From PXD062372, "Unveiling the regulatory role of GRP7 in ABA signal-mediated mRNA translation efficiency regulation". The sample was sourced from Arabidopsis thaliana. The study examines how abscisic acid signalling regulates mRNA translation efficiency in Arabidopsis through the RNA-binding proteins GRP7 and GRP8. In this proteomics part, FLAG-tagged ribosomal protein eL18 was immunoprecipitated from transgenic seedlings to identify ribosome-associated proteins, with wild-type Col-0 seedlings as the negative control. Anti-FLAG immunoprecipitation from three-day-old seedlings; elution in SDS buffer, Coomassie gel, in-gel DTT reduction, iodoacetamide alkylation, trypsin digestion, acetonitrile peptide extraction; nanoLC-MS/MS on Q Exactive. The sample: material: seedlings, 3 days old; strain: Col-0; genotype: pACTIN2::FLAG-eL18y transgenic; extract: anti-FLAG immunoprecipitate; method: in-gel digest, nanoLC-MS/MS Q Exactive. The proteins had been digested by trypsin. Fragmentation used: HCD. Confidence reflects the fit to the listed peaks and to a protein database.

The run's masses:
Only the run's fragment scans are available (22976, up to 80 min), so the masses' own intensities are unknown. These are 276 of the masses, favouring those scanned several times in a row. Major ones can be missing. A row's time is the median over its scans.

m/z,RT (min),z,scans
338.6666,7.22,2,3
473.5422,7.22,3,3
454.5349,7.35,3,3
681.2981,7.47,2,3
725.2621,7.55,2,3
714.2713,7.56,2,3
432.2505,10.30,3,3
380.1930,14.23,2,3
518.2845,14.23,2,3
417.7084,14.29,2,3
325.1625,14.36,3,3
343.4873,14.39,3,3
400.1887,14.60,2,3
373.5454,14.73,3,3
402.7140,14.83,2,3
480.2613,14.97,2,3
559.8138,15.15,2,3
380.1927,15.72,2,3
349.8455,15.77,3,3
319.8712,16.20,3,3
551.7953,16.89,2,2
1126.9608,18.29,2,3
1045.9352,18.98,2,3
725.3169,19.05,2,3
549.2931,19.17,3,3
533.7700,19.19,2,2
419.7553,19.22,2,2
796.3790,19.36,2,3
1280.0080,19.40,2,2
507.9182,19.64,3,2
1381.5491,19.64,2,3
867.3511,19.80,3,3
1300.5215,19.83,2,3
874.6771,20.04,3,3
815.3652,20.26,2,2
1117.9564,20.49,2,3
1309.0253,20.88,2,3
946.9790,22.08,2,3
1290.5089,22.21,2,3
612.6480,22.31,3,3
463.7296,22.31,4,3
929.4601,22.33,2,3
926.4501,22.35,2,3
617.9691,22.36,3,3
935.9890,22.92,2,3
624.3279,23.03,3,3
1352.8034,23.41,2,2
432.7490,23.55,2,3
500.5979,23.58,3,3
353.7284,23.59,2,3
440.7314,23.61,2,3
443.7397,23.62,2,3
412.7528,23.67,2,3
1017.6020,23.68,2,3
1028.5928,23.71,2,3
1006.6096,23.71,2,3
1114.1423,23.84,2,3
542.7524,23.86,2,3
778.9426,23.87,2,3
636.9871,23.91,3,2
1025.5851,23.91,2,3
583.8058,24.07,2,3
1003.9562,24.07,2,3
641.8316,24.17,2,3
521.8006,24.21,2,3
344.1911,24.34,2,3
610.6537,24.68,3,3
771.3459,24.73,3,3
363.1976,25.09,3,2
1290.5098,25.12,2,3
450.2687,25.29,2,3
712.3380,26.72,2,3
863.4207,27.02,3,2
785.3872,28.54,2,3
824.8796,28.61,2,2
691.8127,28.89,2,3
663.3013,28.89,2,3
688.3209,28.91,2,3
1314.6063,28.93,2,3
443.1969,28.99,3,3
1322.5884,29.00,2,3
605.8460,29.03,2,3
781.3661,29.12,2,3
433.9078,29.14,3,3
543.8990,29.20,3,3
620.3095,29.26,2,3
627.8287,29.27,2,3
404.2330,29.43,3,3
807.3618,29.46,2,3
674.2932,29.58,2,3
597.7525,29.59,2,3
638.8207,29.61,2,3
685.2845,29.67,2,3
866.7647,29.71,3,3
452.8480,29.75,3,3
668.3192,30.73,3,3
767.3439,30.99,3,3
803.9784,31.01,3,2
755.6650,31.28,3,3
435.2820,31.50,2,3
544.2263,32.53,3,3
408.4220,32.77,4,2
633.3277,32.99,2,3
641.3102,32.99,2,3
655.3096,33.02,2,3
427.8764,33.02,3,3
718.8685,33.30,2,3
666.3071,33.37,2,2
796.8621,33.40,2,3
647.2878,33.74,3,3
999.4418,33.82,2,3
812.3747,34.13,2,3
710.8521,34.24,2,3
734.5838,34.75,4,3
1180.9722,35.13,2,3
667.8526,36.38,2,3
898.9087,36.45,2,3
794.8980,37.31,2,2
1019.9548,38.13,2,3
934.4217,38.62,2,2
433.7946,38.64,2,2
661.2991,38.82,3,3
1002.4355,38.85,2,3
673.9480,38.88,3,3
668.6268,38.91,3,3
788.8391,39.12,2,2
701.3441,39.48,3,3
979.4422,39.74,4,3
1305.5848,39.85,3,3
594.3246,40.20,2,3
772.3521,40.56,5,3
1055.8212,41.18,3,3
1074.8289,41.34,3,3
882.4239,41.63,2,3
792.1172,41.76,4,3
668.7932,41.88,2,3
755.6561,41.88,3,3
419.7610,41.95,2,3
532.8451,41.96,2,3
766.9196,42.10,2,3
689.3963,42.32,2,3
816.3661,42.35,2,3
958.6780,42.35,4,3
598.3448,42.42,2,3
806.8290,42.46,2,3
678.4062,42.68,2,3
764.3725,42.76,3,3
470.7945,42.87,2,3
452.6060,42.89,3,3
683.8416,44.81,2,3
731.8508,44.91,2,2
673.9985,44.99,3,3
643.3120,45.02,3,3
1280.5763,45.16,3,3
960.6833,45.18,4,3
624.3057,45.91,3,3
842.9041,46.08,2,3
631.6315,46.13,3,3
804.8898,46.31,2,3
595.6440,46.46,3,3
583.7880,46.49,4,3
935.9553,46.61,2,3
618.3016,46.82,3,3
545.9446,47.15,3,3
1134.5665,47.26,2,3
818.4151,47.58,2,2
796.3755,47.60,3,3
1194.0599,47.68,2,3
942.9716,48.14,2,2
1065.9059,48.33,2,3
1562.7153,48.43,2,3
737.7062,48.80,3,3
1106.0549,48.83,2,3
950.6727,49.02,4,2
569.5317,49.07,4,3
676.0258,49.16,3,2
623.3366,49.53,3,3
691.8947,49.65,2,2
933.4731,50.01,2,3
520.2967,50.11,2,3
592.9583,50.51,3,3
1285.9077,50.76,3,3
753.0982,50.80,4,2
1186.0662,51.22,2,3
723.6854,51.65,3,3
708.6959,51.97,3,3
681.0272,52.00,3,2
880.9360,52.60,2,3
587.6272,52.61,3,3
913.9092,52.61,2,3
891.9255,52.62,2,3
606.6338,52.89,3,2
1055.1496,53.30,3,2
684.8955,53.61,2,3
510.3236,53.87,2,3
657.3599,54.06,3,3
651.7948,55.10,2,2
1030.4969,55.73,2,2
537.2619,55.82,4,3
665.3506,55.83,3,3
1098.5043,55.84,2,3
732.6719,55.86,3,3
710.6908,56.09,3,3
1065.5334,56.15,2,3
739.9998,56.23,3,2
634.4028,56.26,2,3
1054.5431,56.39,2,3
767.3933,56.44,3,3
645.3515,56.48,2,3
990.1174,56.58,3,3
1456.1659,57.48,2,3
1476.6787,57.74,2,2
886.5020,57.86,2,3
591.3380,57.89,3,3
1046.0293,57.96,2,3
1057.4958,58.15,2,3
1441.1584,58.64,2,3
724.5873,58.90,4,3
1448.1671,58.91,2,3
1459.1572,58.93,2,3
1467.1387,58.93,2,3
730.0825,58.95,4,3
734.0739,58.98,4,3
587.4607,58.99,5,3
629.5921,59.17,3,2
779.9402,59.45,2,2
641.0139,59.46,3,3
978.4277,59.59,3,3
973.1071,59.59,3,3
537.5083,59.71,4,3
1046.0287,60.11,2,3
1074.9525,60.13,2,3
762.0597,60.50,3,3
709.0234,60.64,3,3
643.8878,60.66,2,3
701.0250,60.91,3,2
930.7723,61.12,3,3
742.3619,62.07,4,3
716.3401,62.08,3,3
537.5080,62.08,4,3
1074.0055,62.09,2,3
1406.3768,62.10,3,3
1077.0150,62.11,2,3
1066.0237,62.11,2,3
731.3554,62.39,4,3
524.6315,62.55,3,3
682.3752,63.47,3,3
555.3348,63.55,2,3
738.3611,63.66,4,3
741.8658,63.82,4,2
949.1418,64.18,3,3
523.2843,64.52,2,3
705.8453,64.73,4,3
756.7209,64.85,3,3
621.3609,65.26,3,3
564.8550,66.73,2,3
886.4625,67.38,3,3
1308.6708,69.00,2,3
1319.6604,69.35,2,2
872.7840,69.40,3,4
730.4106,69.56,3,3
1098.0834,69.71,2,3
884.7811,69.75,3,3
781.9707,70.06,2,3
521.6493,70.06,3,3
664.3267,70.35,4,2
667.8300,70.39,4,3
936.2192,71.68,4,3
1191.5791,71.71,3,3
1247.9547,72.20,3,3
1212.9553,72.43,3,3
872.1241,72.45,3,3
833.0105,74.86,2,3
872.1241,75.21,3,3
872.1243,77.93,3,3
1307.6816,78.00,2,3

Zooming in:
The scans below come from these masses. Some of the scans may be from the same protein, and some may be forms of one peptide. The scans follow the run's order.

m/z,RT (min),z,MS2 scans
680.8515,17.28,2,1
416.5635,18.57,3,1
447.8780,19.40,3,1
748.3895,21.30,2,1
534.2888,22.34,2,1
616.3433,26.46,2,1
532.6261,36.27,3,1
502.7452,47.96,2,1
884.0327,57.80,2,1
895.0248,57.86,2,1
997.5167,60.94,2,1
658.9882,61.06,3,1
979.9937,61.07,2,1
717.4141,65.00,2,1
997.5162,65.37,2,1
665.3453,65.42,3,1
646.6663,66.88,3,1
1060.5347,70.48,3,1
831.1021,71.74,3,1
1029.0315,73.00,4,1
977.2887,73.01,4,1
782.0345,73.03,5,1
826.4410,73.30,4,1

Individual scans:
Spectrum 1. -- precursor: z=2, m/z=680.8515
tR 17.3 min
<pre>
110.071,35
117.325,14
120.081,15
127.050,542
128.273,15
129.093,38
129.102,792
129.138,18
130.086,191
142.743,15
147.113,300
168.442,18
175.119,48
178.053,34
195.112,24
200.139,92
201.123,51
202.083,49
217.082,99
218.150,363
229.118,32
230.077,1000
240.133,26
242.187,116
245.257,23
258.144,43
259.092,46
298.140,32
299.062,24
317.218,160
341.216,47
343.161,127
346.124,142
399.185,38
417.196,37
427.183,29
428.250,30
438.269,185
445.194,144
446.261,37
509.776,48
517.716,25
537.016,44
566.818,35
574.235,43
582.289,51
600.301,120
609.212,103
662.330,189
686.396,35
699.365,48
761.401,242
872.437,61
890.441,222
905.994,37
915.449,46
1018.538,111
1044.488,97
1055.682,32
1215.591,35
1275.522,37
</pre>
Peaks accounted for: 147.113 (y(1)) | 218.150 (y(2)) | 317.218 (y(3)) | 446.261 (y(4)) | 662.330 (y(6)) | 761.401 (y(7)) | 890.441 (y(8)) | 1018.538 (y(9)) | 509.776 (y(9)++) | 230.077 (b(2)) | 343.161 (b(3)) | 600.301 (b(5)) | 699.365 (b(6)) | 915.449 (b(8)) | 1044.488 (b(9)) | 129.102 (y(1)-H2O) | 130.086 (y(1)-NH3) | 200.139 (y(2)-H2O) | 201.123 (y(2)-NH3) | 428.250 (y(4)-H2O) | 872.437 (y(8)-H2O) | 582.289 (b(5)-H2O) | 202.083 (a(2)) | 217.082 (internal-SE) | 229.118 (internal-DL) | 240.133 (internal-KE-H2O) | 242.187 (internal-LK) | 258.144 (internal-KE) | 259.092 (internal-EE) | 346.124 (internal-SEE) | 445.194 (internal-EVSE)
Suggested sequence: (cam)-GDLKEVSEEVAK
How sure: 0.70
Alternatives: something unlisted [0.30]

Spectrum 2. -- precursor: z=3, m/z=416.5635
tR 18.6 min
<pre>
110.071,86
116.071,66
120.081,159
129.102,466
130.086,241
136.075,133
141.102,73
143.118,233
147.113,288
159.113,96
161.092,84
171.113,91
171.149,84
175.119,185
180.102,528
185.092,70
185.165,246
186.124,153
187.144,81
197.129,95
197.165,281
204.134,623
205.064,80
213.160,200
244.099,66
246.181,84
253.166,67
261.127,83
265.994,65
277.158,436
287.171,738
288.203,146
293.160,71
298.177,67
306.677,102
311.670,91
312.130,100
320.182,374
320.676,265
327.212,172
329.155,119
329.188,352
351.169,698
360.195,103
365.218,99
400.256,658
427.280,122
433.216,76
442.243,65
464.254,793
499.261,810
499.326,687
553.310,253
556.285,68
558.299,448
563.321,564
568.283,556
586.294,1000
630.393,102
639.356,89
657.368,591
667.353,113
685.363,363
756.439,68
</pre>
Peaks accounted for: 147.113 (y(1)) | 204.134 (y(2)) | 351.169 (y(3)) | 464.254 (y(4)) | 563.321 (y(5)) | 171.113 (b(2)) | 327.212 (b(3)) | 499.261 (b(5)) | 586.294 (b(6)) | 685.363 (b(7)) | 129.102 (y(1)-H2O) | 130.086 (y(1)-NH3) | 186.124 (y(2)-H2O) | 287.171 (y(3)-CH4SO) | 400.256 (y(4)-CH4SO) | 499.326 (y(5)-CH4SO) | 568.283 (b(6)-H2O) | 667.353 (b(7)-H2O) | 143.118 (a(2)) | 558.299 (a(6)) | 657.368 (a(7)) | 329.155 (internal-RGD) | 360.195 (internal-VLM(ox)) | 442.243 (internal-LRGD)
Suggested sequence: GLRGDSVVLM(ox)GK
How sure: 0.99

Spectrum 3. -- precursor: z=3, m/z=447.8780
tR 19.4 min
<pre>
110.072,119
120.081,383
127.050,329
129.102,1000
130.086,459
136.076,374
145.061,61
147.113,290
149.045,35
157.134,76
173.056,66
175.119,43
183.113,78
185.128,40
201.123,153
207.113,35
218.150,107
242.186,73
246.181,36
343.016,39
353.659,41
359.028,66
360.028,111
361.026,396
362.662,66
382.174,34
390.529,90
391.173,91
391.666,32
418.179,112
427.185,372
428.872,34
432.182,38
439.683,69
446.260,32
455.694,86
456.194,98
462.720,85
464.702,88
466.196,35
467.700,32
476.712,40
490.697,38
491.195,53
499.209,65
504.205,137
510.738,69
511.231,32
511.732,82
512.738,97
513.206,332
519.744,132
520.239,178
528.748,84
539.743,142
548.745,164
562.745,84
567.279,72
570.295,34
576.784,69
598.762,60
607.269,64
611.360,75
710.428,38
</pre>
Peaks accounted for: 147.113 (y(1)) | 218.150 (y(2)) | 446.260 (y(4)) | 464.702 (y(8)++) | 528.748 (y(9)++) | 390.529 (y(10)+++) | 428.872 (y(11)+++) | 173.056 (b(2)) | 513.206 (b(9)++) | 562.745 (b(10)++) | 129.102 (y(1)-H2O) | 130.086 (y(1)-NH3) | 201.123 (y(2)-NH3) | 391.173 (y(7)-H2O++) | 391.666 (y(7)-NH3++) | 455.694 (y(8)-H2O++) | 519.744 (y(9)-H2O++) | 520.239 (y(9)-NH3++) | 439.683 (b(8)-H2O++) | 504.205 (b(9)-H2O++) | 145.061 (a(2)) | 456.194 (y(8)-H2O++ isotope)
Suggested sequence: GDLKEVSEEVAK, carrying a calcium ion in place of two protons (+37.947 Da) at an undetermined site
How sure: 0.90

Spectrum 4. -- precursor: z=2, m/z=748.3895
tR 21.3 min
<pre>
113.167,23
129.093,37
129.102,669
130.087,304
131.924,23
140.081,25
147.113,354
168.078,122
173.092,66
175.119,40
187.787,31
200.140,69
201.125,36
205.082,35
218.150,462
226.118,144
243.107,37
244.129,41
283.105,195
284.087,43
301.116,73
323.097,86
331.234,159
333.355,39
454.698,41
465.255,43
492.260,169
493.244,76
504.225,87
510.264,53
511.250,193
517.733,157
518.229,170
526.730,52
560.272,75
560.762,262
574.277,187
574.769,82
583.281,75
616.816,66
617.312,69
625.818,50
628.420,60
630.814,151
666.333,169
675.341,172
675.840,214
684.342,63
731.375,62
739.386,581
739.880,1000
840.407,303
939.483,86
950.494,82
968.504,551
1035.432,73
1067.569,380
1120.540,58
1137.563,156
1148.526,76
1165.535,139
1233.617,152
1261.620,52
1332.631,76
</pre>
Peaks accounted for: 147.113 (y(1)) | 218.150 (y(2)) | 331.234 (y(3)) | 968.504 (y(10)) | 1067.569 (y(11)) | 301.116 (b(3)) | 526.730 (b(11)++) | 1165.535 (b(12)) | 583.281 (b(12)++) | 675.341 (b(14)++) | 129.102 (y(1)-H2O) | 130.087 (y(1)-NH3) | 200.140 (y(2)-H2O) | 201.125 (y(2)-NH3) | 950.494 (y(10)-H2O) | 675.840 (y(14)-NH3++) | 168.078 (b(2)-H2O) | 283.105 (b(3)-H2O) | 284.087 (b(3)-NH3) | 510.264 (b(5)-H2O) | 511.250 (b(5)-NH3) | 1035.432 (b(11)-NH3) | 517.733 (b(11)-H2O++) | 518.229 (b(11)-NH3++) | 1148.526 (b(12)-NH3) | 574.277 (b(12)-H2O++) | 574.769 (b(12)-NH3++) | 1261.620 (b(13)-NH3) | 630.814 (b(13)-H2O++) | 1332.631 (b(14)-NH3) | 666.333 (b(14)-H2O++) | 739.386 (parent-H2O++) | 739.880 (parent-NH3++) | 244.129 (internal-DK)
Suggested sequence: QGDKVGSSEAALLAK with a sodium ion in place of a proton (+21.982 Da) (unlocalised)
How sure: 0.90

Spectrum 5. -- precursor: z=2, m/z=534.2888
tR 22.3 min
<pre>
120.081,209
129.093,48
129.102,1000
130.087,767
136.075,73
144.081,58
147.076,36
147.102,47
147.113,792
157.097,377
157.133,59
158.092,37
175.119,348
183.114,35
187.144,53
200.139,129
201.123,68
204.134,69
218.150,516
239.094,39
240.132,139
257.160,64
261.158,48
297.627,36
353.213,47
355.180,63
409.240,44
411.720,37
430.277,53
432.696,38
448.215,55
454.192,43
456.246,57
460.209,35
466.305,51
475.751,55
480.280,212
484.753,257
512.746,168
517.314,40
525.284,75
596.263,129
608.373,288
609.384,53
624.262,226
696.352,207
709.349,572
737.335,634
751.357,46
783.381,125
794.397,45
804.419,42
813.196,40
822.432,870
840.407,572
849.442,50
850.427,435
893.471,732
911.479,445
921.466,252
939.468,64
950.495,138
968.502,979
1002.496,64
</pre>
Peaks accounted for: no assignments
Suggested sequence: not identified

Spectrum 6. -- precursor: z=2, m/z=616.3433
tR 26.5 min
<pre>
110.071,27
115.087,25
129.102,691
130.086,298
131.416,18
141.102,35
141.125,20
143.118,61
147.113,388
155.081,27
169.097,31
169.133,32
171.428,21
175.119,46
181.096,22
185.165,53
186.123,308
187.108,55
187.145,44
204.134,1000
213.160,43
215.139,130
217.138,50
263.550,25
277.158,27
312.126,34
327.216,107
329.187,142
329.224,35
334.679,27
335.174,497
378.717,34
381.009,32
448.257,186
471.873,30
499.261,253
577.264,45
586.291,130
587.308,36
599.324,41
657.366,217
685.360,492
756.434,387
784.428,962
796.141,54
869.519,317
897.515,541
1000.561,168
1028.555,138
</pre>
Relative to scan 2, this peptide measures about 16.00 Da lighter. The peaks in common include scan 2's b(3), b(5), b(6), b(7), y(1) and y(2). Shifted by that mass: scan 2's y(3) to 335.174, y(4) to 448.257.
Peaks accounted for: 147.113 (y(1)) | 204.134 (y(2)) | 335.174 (y(3)) | 448.257 (y(4)) | 327.216 (b(3)) | 499.261 (b(5)) | 586.291 (b(6)) | 685.360 (b(7)) | 784.428 (b(8)) | 897.515 (b(9)) | 1028.555 (b(10)) | 129.102 (y(1)-H2O) | 130.086 (y(1)-NH3) | 186.123 (y(2)-H2O) | 187.108 (y(2)-NH3) | 143.118 (a(2)) | 657.366 (a(7)) | 756.434 (a(8)) | 869.519 (a(9)) | 1000.561 (a(10)) | 185.165 (internal-VL-CO) | 213.160 (internal-VL)
Suggested sequence: GLRGDSVVLMGK
How sure: 0.99

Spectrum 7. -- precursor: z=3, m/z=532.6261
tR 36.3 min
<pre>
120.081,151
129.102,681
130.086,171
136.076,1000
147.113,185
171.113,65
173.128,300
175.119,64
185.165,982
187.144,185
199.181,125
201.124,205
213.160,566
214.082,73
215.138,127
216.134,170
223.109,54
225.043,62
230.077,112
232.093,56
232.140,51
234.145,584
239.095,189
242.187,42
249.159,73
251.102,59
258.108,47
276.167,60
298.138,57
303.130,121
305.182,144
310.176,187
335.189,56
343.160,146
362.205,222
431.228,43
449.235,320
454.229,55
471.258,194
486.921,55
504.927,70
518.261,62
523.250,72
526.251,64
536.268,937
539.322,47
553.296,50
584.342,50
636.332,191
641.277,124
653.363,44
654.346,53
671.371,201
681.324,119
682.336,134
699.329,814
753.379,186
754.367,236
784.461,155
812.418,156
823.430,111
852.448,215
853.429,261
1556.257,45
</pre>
Peaks accounted for: 147.113 (y(1)) | 234.145 (y(2)) | 305.182 (y(3)) | 362.205 (y(4)) | 449.235 (y(5)) | 536.268 (y(6)) | 699.329 (y(7)) | 812.418 (y(8)) | 242.187 (b(2)) | 471.258 (b(4)) | 584.342 (b(5)) | 671.371 (b(6)) | 784.461 (b(7)) | 129.102 (y(1)-H2O) | 130.086 (y(1)-NH3) | 216.134 (y(2)-H2O) | 431.228 (y(5)-H2O) | 518.261 (y(6)-H2O) | 681.324 (y(7)-H2O) | 454.229 (b(4)-NH3) | 653.363 (b(6)-H2O) | 654.346 (b(6)-NH3) | 173.128 (internal-IS-CO) | 201.124 (internal-IS) | 214.082 (internal-SSG-H2O) | 223.109 (internal-YS-CO) | 230.077 (internal-ND) | 232.093 (internal-SSG) | 251.102 (internal-YS) | 303.130 (internal-SSGA) | 343.160 (internal-NDI) | 136.076 (Imm-Y)
Suggested sequence: LKNDISLLYSSGASK
How sure: 0.99

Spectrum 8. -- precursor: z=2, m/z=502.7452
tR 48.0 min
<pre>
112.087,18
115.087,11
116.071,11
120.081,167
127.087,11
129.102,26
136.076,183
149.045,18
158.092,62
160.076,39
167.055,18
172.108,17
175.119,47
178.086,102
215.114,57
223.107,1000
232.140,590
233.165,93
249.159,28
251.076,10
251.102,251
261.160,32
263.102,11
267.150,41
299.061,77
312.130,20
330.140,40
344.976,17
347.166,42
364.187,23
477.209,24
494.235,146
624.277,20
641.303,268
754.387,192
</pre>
Peaks accounted for: 175.119 (y(1)) | 232.140 (y(2)) | 347.166 (y(3)) | 494.235 (y(4)) | 641.303 (y(5)) | 754.387 (y(6)) | 251.102 (b(2)) | 364.187 (b(3)) | 158.092 (y(1)-NH3) | 215.114 (y(2)-NH3) | 330.140 (y(3)-NH3) | 477.209 (y(4)-NH3) | 624.277 (y(5)-NH3) | 223.107 (a(2)) | 233.165 (internal-LF-CO) | 261.160 (internal-LF) | 263.102 (internal-FD) | 112.087 (Imm-R-NH3) | 120.081 (Imm-F) | 136.076 (Imm-Y)
Suggested sequence: SYLFFDGR
How sure: 0.99

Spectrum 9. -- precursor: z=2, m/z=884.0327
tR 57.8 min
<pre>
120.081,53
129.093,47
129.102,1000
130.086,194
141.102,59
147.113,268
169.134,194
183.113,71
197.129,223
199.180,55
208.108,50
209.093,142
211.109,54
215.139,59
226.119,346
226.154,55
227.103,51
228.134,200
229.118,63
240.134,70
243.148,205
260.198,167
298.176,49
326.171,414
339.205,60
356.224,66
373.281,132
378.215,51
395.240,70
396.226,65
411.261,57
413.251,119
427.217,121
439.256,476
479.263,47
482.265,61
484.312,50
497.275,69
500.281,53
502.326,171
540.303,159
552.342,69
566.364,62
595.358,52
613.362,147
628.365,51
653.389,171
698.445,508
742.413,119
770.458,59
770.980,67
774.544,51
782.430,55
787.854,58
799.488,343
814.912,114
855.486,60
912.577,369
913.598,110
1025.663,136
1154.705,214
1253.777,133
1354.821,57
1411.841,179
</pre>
Peaks accounted for: 147.113 (y(1)) | 260.198 (y(2)) | 373.281 (y(3)) | 502.326 (y(4)) | 698.445 (y(6)) | 799.488 (y(7)) | 912.577 (y(8)) | 1025.663 (y(9)) | 1154.705 (y(10)) | 1253.777 (y(11)) | 1354.821 (y(12)) | 1411.841 (y(13)) | 228.134 (b(2)) | 413.251 (b(4)) | 613.362 (b(6)) | 742.413 (b(7)) | 855.486 (b(8)) | 129.102 (y(1)-H2O) | 130.086 (y(1)-NH3) | 484.312 (y(4)-H2O) | 211.109 (b(2)-NH3) | 339.205 (b(3)-NH3) | 395.240 (b(4)-H2O) | 396.226 (b(4)-NH3) | 497.275 (b(5)-NH3) | 595.358 (b(6)-H2O) | 169.134 (internal-PV-CO) | 197.129 (internal-PV) | 215.139 (internal-IT) | 229.118 (internal-VE) | 298.176 (internal-TPV) | 326.171 (internal-PVE) | 411.261 (internal-ITPV) | 427.217 (internal-TPVE) | 439.256 (internal-PVEL) | 552.342 (internal-PVELI)
Suggested sequence: INKGTVEIITPVELIK
How sure: 0.99

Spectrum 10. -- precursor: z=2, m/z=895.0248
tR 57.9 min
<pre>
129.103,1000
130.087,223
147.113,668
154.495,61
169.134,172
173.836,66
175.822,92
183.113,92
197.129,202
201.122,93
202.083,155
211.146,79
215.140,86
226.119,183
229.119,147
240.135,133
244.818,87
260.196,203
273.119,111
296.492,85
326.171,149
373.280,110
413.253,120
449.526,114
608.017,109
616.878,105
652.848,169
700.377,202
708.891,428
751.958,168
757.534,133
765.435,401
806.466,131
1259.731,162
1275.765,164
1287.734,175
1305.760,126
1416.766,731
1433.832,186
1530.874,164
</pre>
Peaks accounted for: 147.113 (y(1)) | 260.196 (y(2)) | 373.280 (y(3)) | 1275.765 (y(11)) | 1433.832 (y(13)) | 413.253 (b(4)) | 1287.734 (b(12)) | 1416.766 (b(13)) | 708.891 (b(13)++) | 765.435 (b(14)++) | 129.103 (y(1)-H2O) | 130.087 (y(1)-NH3) | 700.377 (b(13)-NH3++) | 1259.731 (a(12)) | 169.134 (internal-PV-CO) | 183.113 (internal-TV-H2O) | 197.129 (internal-PV) | 201.122 (internal-TV) | 215.140 (internal-IT) | 229.119 (internal-VE) | 326.171 (internal-PVE)
Suggested sequence: INKGTVEIITPVELIK plus a sodium ion in place of a proton (+21.982 Da), site not determined
How sure: 0.40
Alternatives: something unlisted [0.60]

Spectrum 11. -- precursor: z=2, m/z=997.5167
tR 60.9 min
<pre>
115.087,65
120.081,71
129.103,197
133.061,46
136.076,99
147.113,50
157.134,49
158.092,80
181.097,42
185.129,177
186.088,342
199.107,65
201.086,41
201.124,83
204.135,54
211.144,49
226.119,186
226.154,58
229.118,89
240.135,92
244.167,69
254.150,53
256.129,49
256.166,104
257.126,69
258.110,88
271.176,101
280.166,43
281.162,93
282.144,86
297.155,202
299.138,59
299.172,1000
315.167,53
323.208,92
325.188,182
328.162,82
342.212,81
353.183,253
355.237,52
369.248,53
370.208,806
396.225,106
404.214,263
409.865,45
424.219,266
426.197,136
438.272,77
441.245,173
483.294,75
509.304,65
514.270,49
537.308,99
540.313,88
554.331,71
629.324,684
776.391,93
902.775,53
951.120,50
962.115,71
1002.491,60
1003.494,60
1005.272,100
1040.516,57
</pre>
Peaks accounted for: 147.113 (y(1)) | 404.214 (y(3)) | 629.324 (y(5)) | 776.391 (y(6)) | 1040.516 (y(8)) | 186.088 (b(2)) | 299.172 (b(3)) | 370.208 (b(4)) | 483.294 (b(5)) | 554.331 (b(6)) | 129.103 (y(1)-H2O) | 315.167 (y(2)-H2O) | 281.162 (b(3)-H2O) | 282.144 (b(3)-NH3) | 353.183 (b(4)-NH3) | 537.308 (b(6)-NH3) | 158.092 (a(2)) | 271.176 (a(3)) | 342.212 (a(4)) | 157.134 (internal-AL-CO) | 185.129 (internal-AL) | 226.119 (internal-PQ) | 256.166 (internal-ALA) | 258.110 (internal-AE(cam)) | 297.155 (internal-PQA) | 355.237 (internal-AIAV) | 369.248 (internal-ALAI) | 120.081 (Imm-F) | 136.076 (Imm-Y)
Suggested sequence: NALAIAVATEYTFPQAE(cam)K
How sure: 0.75
Alternatives: something unlisted [0.25]

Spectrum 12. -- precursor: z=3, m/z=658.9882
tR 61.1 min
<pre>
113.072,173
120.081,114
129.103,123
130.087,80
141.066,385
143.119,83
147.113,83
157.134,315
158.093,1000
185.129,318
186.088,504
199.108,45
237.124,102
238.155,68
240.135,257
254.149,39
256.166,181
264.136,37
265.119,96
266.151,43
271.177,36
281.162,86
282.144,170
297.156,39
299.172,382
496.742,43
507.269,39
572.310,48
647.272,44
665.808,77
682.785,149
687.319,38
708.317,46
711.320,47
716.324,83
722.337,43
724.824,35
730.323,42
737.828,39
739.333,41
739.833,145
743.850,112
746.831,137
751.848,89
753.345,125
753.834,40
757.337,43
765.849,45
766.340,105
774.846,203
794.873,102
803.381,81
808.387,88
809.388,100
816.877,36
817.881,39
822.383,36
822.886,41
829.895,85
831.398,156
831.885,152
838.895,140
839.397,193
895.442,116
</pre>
Peaks accounted for: 147.113 (y(1)) | 572.310 (y(5)) | 711.320 (y(12)++) | 746.831 (y(13)++) | 803.381 (y(14)++) | 838.895 (y(15)++) | 895.442 (y(16)++) | 186.088 (b(2)) | 299.172 (b(3)) | 129.103 (y(1)-H2O) | 130.087 (y(1)-NH3) | 737.828 (y(13)-H2O++) | 794.873 (y(14)-NH3++) | 829.895 (y(15)-H2O++) | 281.162 (b(3)-H2O) | 282.144 (b(3)-NH3) | 158.093 (a(2)) | 271.177 (a(3)) | 157.134 (internal-AL-CO) | 185.129 (internal-AL) | 237.124 (internal-YT-CO) | 256.166 (internal-ALA) | 265.119 (internal-YT) | 297.156 (internal-PQA) | 120.081 (Imm-F) | 839.397 (y(15)++ isotope)
Suggested sequence: NALAIAVATEYTFPQAEK with a calcium ion in place of two protons (+37.947 Da); the site is not settled
How sure: 0.40
Alternatives: something unlisted [0.60]

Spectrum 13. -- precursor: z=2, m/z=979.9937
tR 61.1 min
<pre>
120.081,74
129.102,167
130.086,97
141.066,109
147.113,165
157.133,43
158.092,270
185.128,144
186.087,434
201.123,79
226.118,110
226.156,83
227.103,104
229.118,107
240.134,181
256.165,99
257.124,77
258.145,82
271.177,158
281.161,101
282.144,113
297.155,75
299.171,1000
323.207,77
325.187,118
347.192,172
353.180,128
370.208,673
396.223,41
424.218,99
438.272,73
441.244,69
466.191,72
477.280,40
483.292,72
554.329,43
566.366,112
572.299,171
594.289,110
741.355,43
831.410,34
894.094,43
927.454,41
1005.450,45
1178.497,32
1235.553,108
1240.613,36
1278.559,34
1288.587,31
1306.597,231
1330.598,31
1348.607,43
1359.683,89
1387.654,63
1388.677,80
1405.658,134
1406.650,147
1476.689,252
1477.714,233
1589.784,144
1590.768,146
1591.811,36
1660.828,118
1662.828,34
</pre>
Peaks accounted for: 147.113 (y(1)) | 347.192 (y(3)) | 572.299 (y(5)) | 1235.553 (y(10)) | 1306.597 (y(11)) | 1405.658 (y(12)) | 1476.689 (y(13)) | 1589.784 (y(14)) | 1660.828 (y(15)) | 186.087 (b(2)) | 299.171 (b(3)) | 370.208 (b(4)) | 483.292 (b(5)) | 554.329 (b(6)) | 1240.613 (b(12)) | 129.102 (y(1)-H2O) | 130.086 (y(1)-NH3) | 258.145 (y(2)-H2O) | 1288.587 (y(11)-H2O) | 1387.654 (y(12)-H2O) | 281.161 (b(3)-H2O) | 282.144 (b(3)-NH3) | 353.180 (b(4)-NH3) | 158.092 (a(2)) | 271.177 (a(3)) | 157.133 (internal-AL-CO) | 185.128 (internal-AL) | 226.118 (internal-PQ) | 256.165 (internal-ALA) | 297.155 (internal-PQA) | 120.081 (Imm-F) | 1406.650 (y(12) isotope)
Suggested sequence: NALAIAVATEYTFPQAEK + a sodium ion in place of a proton (+21.982 Da) (site open)
How sure: 0.90

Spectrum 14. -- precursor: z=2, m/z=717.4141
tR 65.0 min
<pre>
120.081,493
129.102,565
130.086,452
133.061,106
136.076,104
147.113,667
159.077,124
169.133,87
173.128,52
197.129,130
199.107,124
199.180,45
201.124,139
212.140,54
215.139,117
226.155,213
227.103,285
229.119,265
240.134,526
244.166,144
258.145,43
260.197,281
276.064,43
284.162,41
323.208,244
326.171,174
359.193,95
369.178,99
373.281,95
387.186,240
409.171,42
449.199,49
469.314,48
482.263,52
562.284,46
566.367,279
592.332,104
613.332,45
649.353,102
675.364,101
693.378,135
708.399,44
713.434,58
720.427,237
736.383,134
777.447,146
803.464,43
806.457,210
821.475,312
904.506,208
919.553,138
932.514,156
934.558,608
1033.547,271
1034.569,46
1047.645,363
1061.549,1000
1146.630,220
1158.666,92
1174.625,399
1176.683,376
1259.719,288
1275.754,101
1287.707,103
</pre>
Against scan 9, the neutral mass is about 333.24 Da lighter. Recurring here: scan 9's y(1), y(2) and y(3). Moved by the same mass: scan 9's y(10) to 821.475 (y(7) here).
Peaks accounted for: 147.113 (y(1)) | 260.197 (y(2)) | 373.281 (y(3)) | 720.427 (y(6)) | 821.475 (y(7)) | 934.558 (y(8)) | 1047.645 (y(9)) | 1176.683 (y(10)) | 1275.754 (y(11)) | 159.077 (b(2)) | 258.145 (b(3)) | 387.186 (b(4)) | 1061.549 (b(10)) | 1174.625 (b(11)) | 1287.707 (b(12)) | 129.102 (y(1)-H2O) | 130.086 (y(1)-NH3) | 803.464 (y(7)-H2O) | 1158.666 (y(10)-H2O) | 240.134 (b(3)-H2O) | 369.178 (b(4)-H2O) | 482.263 (b(5)-H2O) | 359.193 (a(4)) | 1259.719 (a(12)) | 169.133 (internal-PV-CO) | 173.128 (internal-TV-CO) | 197.129 (internal-PV) | 199.107 (internal-TP) | 201.124 (internal-TV) | 215.139 (internal-IT) | 229.119 (internal-VE) | 449.199 (internal-TPVE(na))
Suggested sequence: GTVEIITPVELIK + a sodium ion in place of a proton (+21.982 Da) (site open)
How sure: 0.90

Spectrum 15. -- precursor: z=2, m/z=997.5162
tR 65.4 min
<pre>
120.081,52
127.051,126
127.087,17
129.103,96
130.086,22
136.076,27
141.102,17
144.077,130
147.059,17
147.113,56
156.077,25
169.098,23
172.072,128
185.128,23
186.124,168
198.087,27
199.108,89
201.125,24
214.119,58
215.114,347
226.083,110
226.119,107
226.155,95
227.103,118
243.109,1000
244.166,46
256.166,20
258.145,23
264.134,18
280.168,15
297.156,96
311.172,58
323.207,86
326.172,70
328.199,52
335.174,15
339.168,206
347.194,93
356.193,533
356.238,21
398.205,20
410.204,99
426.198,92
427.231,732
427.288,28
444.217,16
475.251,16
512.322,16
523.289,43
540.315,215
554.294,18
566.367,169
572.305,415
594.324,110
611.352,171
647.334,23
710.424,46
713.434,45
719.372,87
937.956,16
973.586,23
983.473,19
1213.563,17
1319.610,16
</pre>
Relative to scan 13, the neutral mass is about 35.05 Da heavier. Recurring here: that scan's y(1), y(3) and y(5).
Peaks accounted for: 147.113 (y(1)) | 347.194 (y(3)) | 475.251 (y(4)) | 572.305 (y(5)) | 719.372 (y(6)) | 172.072 (b(1)) | 243.109 (b(2)) | 356.193 (b(3)) | 427.231 (b(4)) | 540.315 (b(5)) | 611.352 (b(6)) | 710.424 (b(7)) | 129.103 (y(1)-H2O) | 130.086 (y(1)-NH3) | 258.145 (y(2)-H2O) | 554.294 (y(5)-H2O) | 226.083 (b(2)-NH3) | 339.168 (b(3)-NH3) | 410.204 (b(4)-NH3) | 523.289 (b(5)-NH3) | 594.324 (b(6)-NH3) | 144.077 (a(1)) | 215.114 (a(2)) | 328.199 (a(3)) | 512.322 (a(5)) | 185.128 (internal-AL) | 226.119 (internal-PQ) | 256.166 (internal-ALA) | 297.156 (internal-PQA) | 426.198 (internal-PQAE) | 120.081 (Imm-F) | 136.076 (Imm-Y)
Suggested sequence: (cam)-NALAIAVATEYTFPQAEK
How sure: 0.90

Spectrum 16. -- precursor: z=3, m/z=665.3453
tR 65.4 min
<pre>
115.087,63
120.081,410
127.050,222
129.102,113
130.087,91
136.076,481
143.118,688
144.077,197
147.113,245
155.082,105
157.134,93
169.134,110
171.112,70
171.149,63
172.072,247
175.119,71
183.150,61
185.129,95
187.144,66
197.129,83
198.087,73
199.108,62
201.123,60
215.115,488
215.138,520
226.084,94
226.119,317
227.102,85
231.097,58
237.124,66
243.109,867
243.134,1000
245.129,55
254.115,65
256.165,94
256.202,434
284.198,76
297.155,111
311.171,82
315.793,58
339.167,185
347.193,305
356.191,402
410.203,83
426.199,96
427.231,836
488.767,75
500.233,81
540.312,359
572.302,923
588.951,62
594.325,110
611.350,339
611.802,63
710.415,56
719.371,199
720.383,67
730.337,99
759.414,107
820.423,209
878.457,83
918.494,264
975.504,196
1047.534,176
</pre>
The same neutral mass as scan 15, in a different charge state and at about the same time. The peaks in common include scan 15's b(4), b(5), b(6), b(7), y(1), y(3), y(5) and y(6).
Peaks accounted for: 147.113 (y(1)) | 347.193 (y(3)) | 572.302 (y(5)) | 719.371 (y(6)) | 820.423 (y(7)) | 172.072 (b(1)) | 243.109 (b(2)) | 356.191 (b(3)) | 427.231 (b(4)) | 540.312 (b(5)) | 611.350 (b(6)) | 710.415 (b(7)) | 129.102 (y(1)-H2O) | 130.087 (y(1)-NH3) | 226.084 (b(2)-NH3) | 339.167 (b(3)-NH3) | 410.203 (b(4)-NH3) | 594.325 (b(6)-NH3) | 144.077 (a(1)) | 215.115 (a(2)) | 143.118 (internal-AV-CO) | 157.134 (internal-AL-CO) | 171.112 (internal-AV) | 185.129 (internal-AL) | 226.119 (internal-PQ) | 231.097 (internal-TE) | 245.129 (internal-FP) | 256.165 (internal-ALA) | 284.198 (internal-IAV) | 297.155 (internal-PQA) | 426.199 (internal-PQAE) | 120.081 (Imm-F) | 136.076 (Imm-Y)
Suggested sequence: (cam)-NALAIAVATEYTFPQAEK
How sure: 0.85
Alternatives: something unlisted [0.15]

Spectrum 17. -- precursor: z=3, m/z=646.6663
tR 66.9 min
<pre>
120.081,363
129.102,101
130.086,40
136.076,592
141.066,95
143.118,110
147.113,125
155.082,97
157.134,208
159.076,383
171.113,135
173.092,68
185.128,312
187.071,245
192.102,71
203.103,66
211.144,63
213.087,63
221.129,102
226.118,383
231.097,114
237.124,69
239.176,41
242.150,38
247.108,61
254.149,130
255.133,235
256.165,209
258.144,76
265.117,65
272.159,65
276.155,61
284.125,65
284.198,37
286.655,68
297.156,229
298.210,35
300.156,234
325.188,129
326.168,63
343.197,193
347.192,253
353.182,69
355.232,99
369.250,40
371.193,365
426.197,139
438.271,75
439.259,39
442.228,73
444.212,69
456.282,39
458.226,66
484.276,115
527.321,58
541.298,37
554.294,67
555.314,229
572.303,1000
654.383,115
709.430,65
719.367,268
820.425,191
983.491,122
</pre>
Compared with scan 16, the neutral mass is about 56.04 Da lighter. The peaks in common include scan 16's y(1), y(3), y(5), y(6) and y(7). Shifted by that mass: that scan's b(2) to 187.071, b(3) to 300.156, b(4) to 371.193, b(5) to 484.276, b(6) to 555.314.
Peaks accounted for: 147.113 (y(1)) | 276.155 (y(2)) | 347.192 (y(3)) | 572.303 (y(5)) | 286.655 (y(5)++) | 719.367 (y(6)) | 820.425 (y(7)) | 983.491 (y(8)) | 187.071 (b(2)) | 300.156 (b(3)) | 371.193 (b(4)) | 484.276 (b(5)) | 555.314 (b(6)) | 654.383 (b(7)) | 129.102 (y(1)-H2O) | 130.086 (y(1)-NH3) | 258.144 (y(2)-H2O) | 458.226 (y(4)-NH3) | 554.294 (y(5)-H2O) | 353.182 (b(4)-H2O) | 159.076 (a(2)) | 272.159 (a(3)) | 343.197 (a(4)) | 456.282 (a(5)) | 527.321 (a(6)) | 143.118 (internal-AV-CO) | 155.082 (internal-AT-H2O) | 157.134 (internal-AL-CO) | 171.113 (internal-AV) | 173.092 (internal-AT) | 185.128 (internal-AL) | 203.103 (internal-TE-CO) | 213.087 (internal-TE-H2O) | 226.118 (internal-PQ) | 231.097 (internal-TE) | 237.124 (internal-YT-CO) | 242.150 (internal-AVA) | 247.108 (internal-YT-H2O) | 256.165 (internal-ALA) | 265.117 (internal-YT) | 284.198 (internal-IAV) | 297.156 (internal-PQA) | 298.210 (internal-LAI) | 355.232 (internal-AIAV) | 369.250 (internal-ALAI) | 426.197 (internal-PQAE) | 120.081 (Imm-F) | 136.076 (Imm-Y)
Suggested sequence: N(deam)ALAIAVATEYTFPQAEK
How sure: 0.98

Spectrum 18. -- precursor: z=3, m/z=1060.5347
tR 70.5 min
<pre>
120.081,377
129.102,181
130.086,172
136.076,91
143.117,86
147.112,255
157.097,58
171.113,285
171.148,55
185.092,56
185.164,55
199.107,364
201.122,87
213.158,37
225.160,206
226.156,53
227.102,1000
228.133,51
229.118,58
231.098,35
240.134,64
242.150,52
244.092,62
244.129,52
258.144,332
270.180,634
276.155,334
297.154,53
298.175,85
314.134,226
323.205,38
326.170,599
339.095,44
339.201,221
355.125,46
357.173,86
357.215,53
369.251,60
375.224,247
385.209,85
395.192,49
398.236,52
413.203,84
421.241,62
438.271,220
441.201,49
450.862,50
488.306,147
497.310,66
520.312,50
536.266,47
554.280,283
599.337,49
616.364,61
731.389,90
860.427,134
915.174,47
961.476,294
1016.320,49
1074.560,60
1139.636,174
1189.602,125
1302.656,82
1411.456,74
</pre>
Peaks accounted for: 147.112 (y(1)) | 276.155 (y(2)) | 375.224 (y(3)) | 488.306 (y(4)) | 616.364 (y(5)) | 731.389 (y(6)) | 860.427 (y(7)) | 961.476 (y(8)) | 1074.560 (y(9)) | 1189.602 (y(10)) | 1302.656 (y(11)) | 171.113 (b(2)) | 270.180 (b(3)) | 369.251 (b(4)) | 497.310 (b(5)) | 129.102 (y(1)-H2O) | 130.086 (y(1)-NH3) | 258.144 (y(2)-H2O) | 357.215 (y(3)-H2O) | 599.337 (y(5)-NH3) | 143.117 (a(2)) | 157.097 (internal-SP-CO) | 185.092 (internal-SP) | 185.164 (internal-LV-CO) | 199.107 (internal-PE-CO) | 201.122 (internal-EV-CO) | 213.158 (internal-LV) | 227.102 (internal-PE) | 228.133 (internal-VQ) | 229.118 (internal-EV) | 231.098 (internal-TE) | 242.150 (internal-QL) | 244.092 (internal-DQ) | 244.129 (internal-GSV) | 314.134 (internal-SPE) | 326.170 (internal-PEV) | 357.173 (internal-DQL) | 413.203 (internal-SPEV) | 554.280 (internal-PEVLD) | 120.081 (Imm-F) | 136.076 (Imm-Y)
Suggested sequence: GLVVQSVYDNGSVFSPEVLDLTEDQLVEK
How sure: 0.99

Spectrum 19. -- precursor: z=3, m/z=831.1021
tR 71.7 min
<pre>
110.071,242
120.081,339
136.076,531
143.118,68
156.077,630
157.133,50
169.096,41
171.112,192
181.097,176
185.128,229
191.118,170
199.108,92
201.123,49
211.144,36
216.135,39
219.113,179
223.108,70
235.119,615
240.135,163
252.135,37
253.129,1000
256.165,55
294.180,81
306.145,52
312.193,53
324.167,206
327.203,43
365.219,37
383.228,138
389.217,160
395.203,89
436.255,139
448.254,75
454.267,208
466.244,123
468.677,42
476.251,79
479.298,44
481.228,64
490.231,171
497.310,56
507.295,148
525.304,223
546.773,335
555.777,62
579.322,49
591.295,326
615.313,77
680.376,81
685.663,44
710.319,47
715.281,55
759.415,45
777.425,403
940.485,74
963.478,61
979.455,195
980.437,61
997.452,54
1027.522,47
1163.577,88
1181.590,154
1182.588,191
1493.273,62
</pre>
Peaks accounted for: 156.077 (y(1)) | 253.129 (y(2)) | 324.167 (y(3)) | 395.203 (y(4)) | 466.244 (y(5)) | 579.322 (y(6)) | 680.376 (y(7)) | 777.425 (y(8)) | 389.217 (y(8)++) | 940.485 (y(9)) | 1027.522 (y(10)) | 219.113 (b(2)) | 306.145 (b(3)) | 476.251 (b(5)) | 710.319 (b(7)) | 1181.590 (b(12)) | 235.119 (y(2)-H2O) | 759.415 (y(8)-H2O) | 979.455 (b(10)-H2O) | 1163.577 (b(12)-H2O) | 191.118 (a(2)) | 448.254 (a(5)) | 143.118 (internal-GI-CO) | 157.133 (internal-LA-CO) | 169.096 (internal-AP) | 171.112 (internal-GI) | 181.097 (internal-PT-H2O) | 185.128 (internal-LA) | 199.108 (internal-PT) | 201.123 (internal-IS) | 240.135 (internal-AAP) | 256.165 (internal-ALA) | 294.180 (internal-PTL-H2O) | 312.193 (internal-PTL) | 327.203 (internal-LAAA) | 383.228 (internal-PTLA) | 454.267 (internal-PTLAA) | 525.304 (internal-PTLAAA) | 110.071 (Imm-H) | 120.081 (Imm-F) | 136.076 (Imm-Y) | 1182.588 (b(12) isotope)
Suggested sequence: FASGISM(ox)VTSLALAVSYPTLAAAPH
How sure: 0.99

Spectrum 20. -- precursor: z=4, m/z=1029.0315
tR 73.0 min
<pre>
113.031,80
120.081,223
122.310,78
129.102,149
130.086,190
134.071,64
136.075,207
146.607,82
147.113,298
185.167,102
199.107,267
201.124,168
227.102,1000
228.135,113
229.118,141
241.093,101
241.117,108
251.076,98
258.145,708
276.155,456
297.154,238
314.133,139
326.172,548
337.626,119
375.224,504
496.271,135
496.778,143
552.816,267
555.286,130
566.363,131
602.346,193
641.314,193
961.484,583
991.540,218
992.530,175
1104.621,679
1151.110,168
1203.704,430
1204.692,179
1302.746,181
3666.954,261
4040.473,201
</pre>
Against scan 18, the neutral mass is about 933.51 Da heavier. Recurring here: scan 18's y(1), y(2), y(3) and y(8). Moved by the same mass: scan 18's b(2) to 1104.621 (b(10) here), b(3) to 1203.704 (b(11) here), b(4) to 1302.746 (b(12) here).
Peaks accounted for: 147.113 (y(1)) | 276.155 (y(2)) | 375.224 (y(3)) | 961.484 (y(8)) | 991.540 (b(9)) | 496.271 (b(9)++) | 1104.621 (b(10)) | 552.816 (b(10)++) | 1203.704 (b(11)) | 602.346 (b(11)++) | 1302.746 (b(12)) | 129.102 (y(1)-H2O) | 130.086 (y(1)-NH3) | 258.145 (y(2)-H2O) | 199.107 (internal-PE-CO) | 201.124 (internal-EV-CO) | 227.102 (internal-PE) | 228.135 (internal-VQ) | 229.118 (internal-EV) | 314.133 (internal-SPE) | 326.172 (internal-PEV) | 120.081 (Imm-F) | 136.075 (Imm-Y)
Suggested sequence: LGIRPFSYGLVVQSVYDNGSVFSPEVLDLTEDQLVEK
How sure: 0.60
Alternatives: something unlisted [0.40]

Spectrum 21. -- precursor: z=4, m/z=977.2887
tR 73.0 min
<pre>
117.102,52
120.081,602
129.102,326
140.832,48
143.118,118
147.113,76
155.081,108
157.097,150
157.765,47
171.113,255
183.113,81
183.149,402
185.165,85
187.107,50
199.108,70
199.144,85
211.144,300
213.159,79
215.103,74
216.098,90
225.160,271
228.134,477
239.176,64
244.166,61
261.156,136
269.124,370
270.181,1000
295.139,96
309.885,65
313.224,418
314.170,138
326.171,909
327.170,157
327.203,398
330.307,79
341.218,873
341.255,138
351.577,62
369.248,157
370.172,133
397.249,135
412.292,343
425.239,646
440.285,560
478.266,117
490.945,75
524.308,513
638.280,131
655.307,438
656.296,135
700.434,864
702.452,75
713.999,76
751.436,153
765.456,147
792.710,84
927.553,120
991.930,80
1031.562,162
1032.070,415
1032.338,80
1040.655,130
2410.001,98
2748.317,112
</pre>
Peaks accounted for: 147.113 (y(1)) | 261.156 (y(2)) | 700.434 (y(6)) | 927.553 (y(8)) | 1040.655 (y(9)) | 1031.562 (y(18)++) | 157.097 (b(2)) | 270.181 (b(3)) | 369.248 (b(4)) | 440.285 (b(5)) | 765.456 (b(8)) | 129.102 (a(2)) | 341.255 (a(4)) | 412.292 (a(5)) | 269.124 (internal-PGN) | 314.170 (internal-DVV) | 326.171 (internal-PID) | 327.203 (internal-VVQ) | 341.218 (internal-QVL) | 370.172 (internal-PGNT) | 425.239 (internal-PIDV) | 524.308 (internal-PIDVV) | 120.081 (Imm-F)
Suggested sequence: VGLVAPIDVVVQPGNTGLDPSQTSFFQVLNIPTKINK
How sure: 0.90

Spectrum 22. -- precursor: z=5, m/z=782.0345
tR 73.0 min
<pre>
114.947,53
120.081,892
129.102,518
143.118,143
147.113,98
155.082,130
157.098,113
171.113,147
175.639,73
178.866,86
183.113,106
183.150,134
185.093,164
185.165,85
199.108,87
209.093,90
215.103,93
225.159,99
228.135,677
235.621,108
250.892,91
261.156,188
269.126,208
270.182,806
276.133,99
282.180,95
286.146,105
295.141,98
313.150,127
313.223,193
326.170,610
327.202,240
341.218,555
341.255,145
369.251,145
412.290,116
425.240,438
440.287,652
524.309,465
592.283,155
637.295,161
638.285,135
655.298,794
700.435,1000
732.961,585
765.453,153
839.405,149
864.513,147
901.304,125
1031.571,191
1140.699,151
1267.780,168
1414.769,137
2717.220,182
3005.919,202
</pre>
The same neutral mass as scan 21, in a different charge state and at about the same time. The peaks in common include that scan's b(3), b(4), b(5), b(8), y(1), y(2), y(6) and y(18)++.
Peaks accounted for: 147.113 (y(1)) | 261.156 (y(2)) | 700.435 (y(6)) | 1267.780 (y(11)) | 1031.571 (y(18)++) | 157.098 (b(2)) | 270.182 (b(3)) | 369.251 (b(4)) | 440.287 (b(5)) | 765.453 (b(8)) | 864.513 (b(9)) | 129.102 (a(2)) | 341.255 (a(4)) | 412.290 (a(5)) | 269.126 (internal-PGN) | 282.180 (internal-API) | 295.141 (internal-PSQ-H2O) | 313.150 (internal-PSQ) | 326.170 (internal-PID) | 327.202 (internal-VVQ) | 341.218 (internal-QVL) | 425.240 (internal-PIDV) | 524.309 (internal-PIDVV) | 120.081 (Imm-F)
Suggested sequence: VGLVAPIDVVVQPGNTGLDPSQTSFFQVLNIPTKINK
How sure: 0.90

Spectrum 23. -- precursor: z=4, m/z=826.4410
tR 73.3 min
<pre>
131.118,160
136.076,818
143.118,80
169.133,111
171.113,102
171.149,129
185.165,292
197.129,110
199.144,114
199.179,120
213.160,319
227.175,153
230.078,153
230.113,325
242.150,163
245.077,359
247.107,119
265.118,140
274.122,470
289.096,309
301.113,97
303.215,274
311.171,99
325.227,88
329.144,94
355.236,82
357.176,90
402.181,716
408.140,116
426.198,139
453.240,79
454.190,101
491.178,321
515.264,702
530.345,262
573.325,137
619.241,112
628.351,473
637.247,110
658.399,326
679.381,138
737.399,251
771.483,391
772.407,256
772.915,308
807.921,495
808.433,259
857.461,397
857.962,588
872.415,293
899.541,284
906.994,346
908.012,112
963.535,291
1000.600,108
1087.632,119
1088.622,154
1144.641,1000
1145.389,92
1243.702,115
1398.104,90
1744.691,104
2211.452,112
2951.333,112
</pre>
Peaks accounted for: 303.215 (y(2)) | 530.345 (y(4)) | 658.399 (y(5)) | 771.483 (y(6)) | 899.541 (y(7)) | 1000.600 (y(8)) | 1087.632 (y(9)) | 1144.641 (y(10)) | 1243.702 (y(11)) | 679.381 (y(12)++) | 772.407 (y(14)++) | 807.921 (y(15)++) | 857.461 (y(16)++) | 906.994 (y(17)++) | 963.535 (y(18)++) | 274.122 (b(2)) | 402.181 (b(3)) | 515.264 (b(4)) | 628.351 (b(5)) | 872.415 (b(7)) | 143.118 (internal-VA-CO) | 171.113 (internal-VA) | 171.149 (internal-VV-CO) | 185.165 (internal-LV-CO) | 199.144 (internal-VV) | 199.179 (internal-LI-CO) | 213.160 (internal-LV) | 227.175 (internal-LI) | 230.078 (internal-DN) | 230.113 (internal-TQ) | 242.150 (internal-QL) | 245.077 (internal-DE) | 247.107 (internal-YT-H2O) | 265.118 (internal-YT) | 289.096 (internal-C(cam)Q) | 301.113 (internal-ADN) | 329.144 (internal-DNV) | 355.236 (internal-QLI) | 357.176 (internal-VAAD) | 408.140 (internal-DEY) | 136.076 (Imm-Y) | 772.915 (y(14)++ isotope) | 857.962 (y(16)++ isotope)
Suggested sequence: LC(cam)QLIDEYTQILVVAADNVGSTQLQNIRK
How sure: 0.50
Alternatives: IC(cam)QLIDEYTQILVVAADNVGSTQLQNIRK [0.50]

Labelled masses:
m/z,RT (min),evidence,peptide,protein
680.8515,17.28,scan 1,(cam)-GDLKEVSEEVAK (uncertain),"RPP0B (or a close relative), if the peptide is right"
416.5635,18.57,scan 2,GLRGDSVVLM(ox)GK,RPP0B (or a close relative)
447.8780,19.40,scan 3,GDLKEVSEEVAK with a calcium ion in place of two protons (+37.947 Da); the site is not settled,RPP0B (or a close relative)
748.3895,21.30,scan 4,"QGDKVGSSEAALLAK and a sodium ion in place of a proton (+21.982 Da), position not fixed by the fragments",RPP0B (or a close relative)
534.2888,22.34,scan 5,not assigned,-
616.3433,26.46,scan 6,GLRGDSVVLMGK,RPP0B (or a close relative)
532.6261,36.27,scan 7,LKNDISLLYSSGASK,GLL23
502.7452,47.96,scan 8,SYLFFDGR,GLL23
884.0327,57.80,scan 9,INKGTVEIITPVELIK,RPP0B (or a close relative)
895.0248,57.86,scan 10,"INKGTVEIITPVELIK, carrying a sodium ion in place of a proton (+21.982 Da) at an undetermined site (only a guess)","RPP0B (or a close relative), if the peptide is right"
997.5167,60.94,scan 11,NALAIAVATEYTFPQAE(cam)K (uncertain),"RPP0B, if the peptide is right"
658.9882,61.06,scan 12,NALAIAVATEYTFPQAEK with a calcium ion in place of two protons (+37.947 Da) (unlocalised) (only a guess),"RPP0B, if the peptide is right"
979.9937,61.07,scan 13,NALAIAVATEYTFPQAEK with a sodium ion in place of a proton (+21.982 Da) (unlocalised),RPP0B
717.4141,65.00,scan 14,"GTVEIITPVELIK and a sodium ion in place of a proton (+21.982 Da), position not fixed by the fragments",RPP0B (or a close relative)
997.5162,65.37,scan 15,(cam)-NALAIAVATEYTFPQAEK,RPP0B
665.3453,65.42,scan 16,(cam)-NALAIAVATEYTFPQAEK,RPP0B
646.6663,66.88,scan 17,N(deam)ALAIAVATEYTFPQAEK,RPP0B
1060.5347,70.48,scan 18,GLVVQSVYDNGSVFSPEVLDLTEDQLVEK,RPP0B (or a close relative)
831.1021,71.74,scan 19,FASGISM(ox)VTSLALAVSYPTLAAAPH,RPP0B (or a close relative)
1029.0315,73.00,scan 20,LGIRPFSYGLVVQSVYDNGSVFSPEVLDLTEDQLVEK (uncertain),"RPP0B (or a close relative), if the peptide is right"
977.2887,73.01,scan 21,VGLVAPIDVVVQPGNTGLDPSQTSFFQVLNIPTKINK,RPP0B (or a close relative)
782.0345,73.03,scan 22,VGLVAPIDVVVQPGNTGLDPSQTSFFQVLNIPTKINK,RPP0B (or a close relative)
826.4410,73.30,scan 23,LC(cam)QLIDEYTQILVVAADNVGSTQLQNIRK (I or L uncertain),RPP0B (or a close relative)

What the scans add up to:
- Scans 2, 3, 4, 6, 9, 13, 14, 15, 16, 17, 18, 19, 21, 22 and 23: 10 peptides of Large ribosomal subunit protein uL10y (RPP0B, Q42112). These scans cover residues 17-57, 95-106, 115-179, 188-241 and 249-266 of its 320 residues. 9 of the peptides could also come from a close relative. Scans 1, 10, 11, 12 and 20 may belong here too.
- Scans 7 and 8: 2 peptides of Inactive GDSL esterase/lipase-like protein 23 (GLL23, Q8W4H8). These scans cover residues 189-203 and 317-324 of its 386 residues.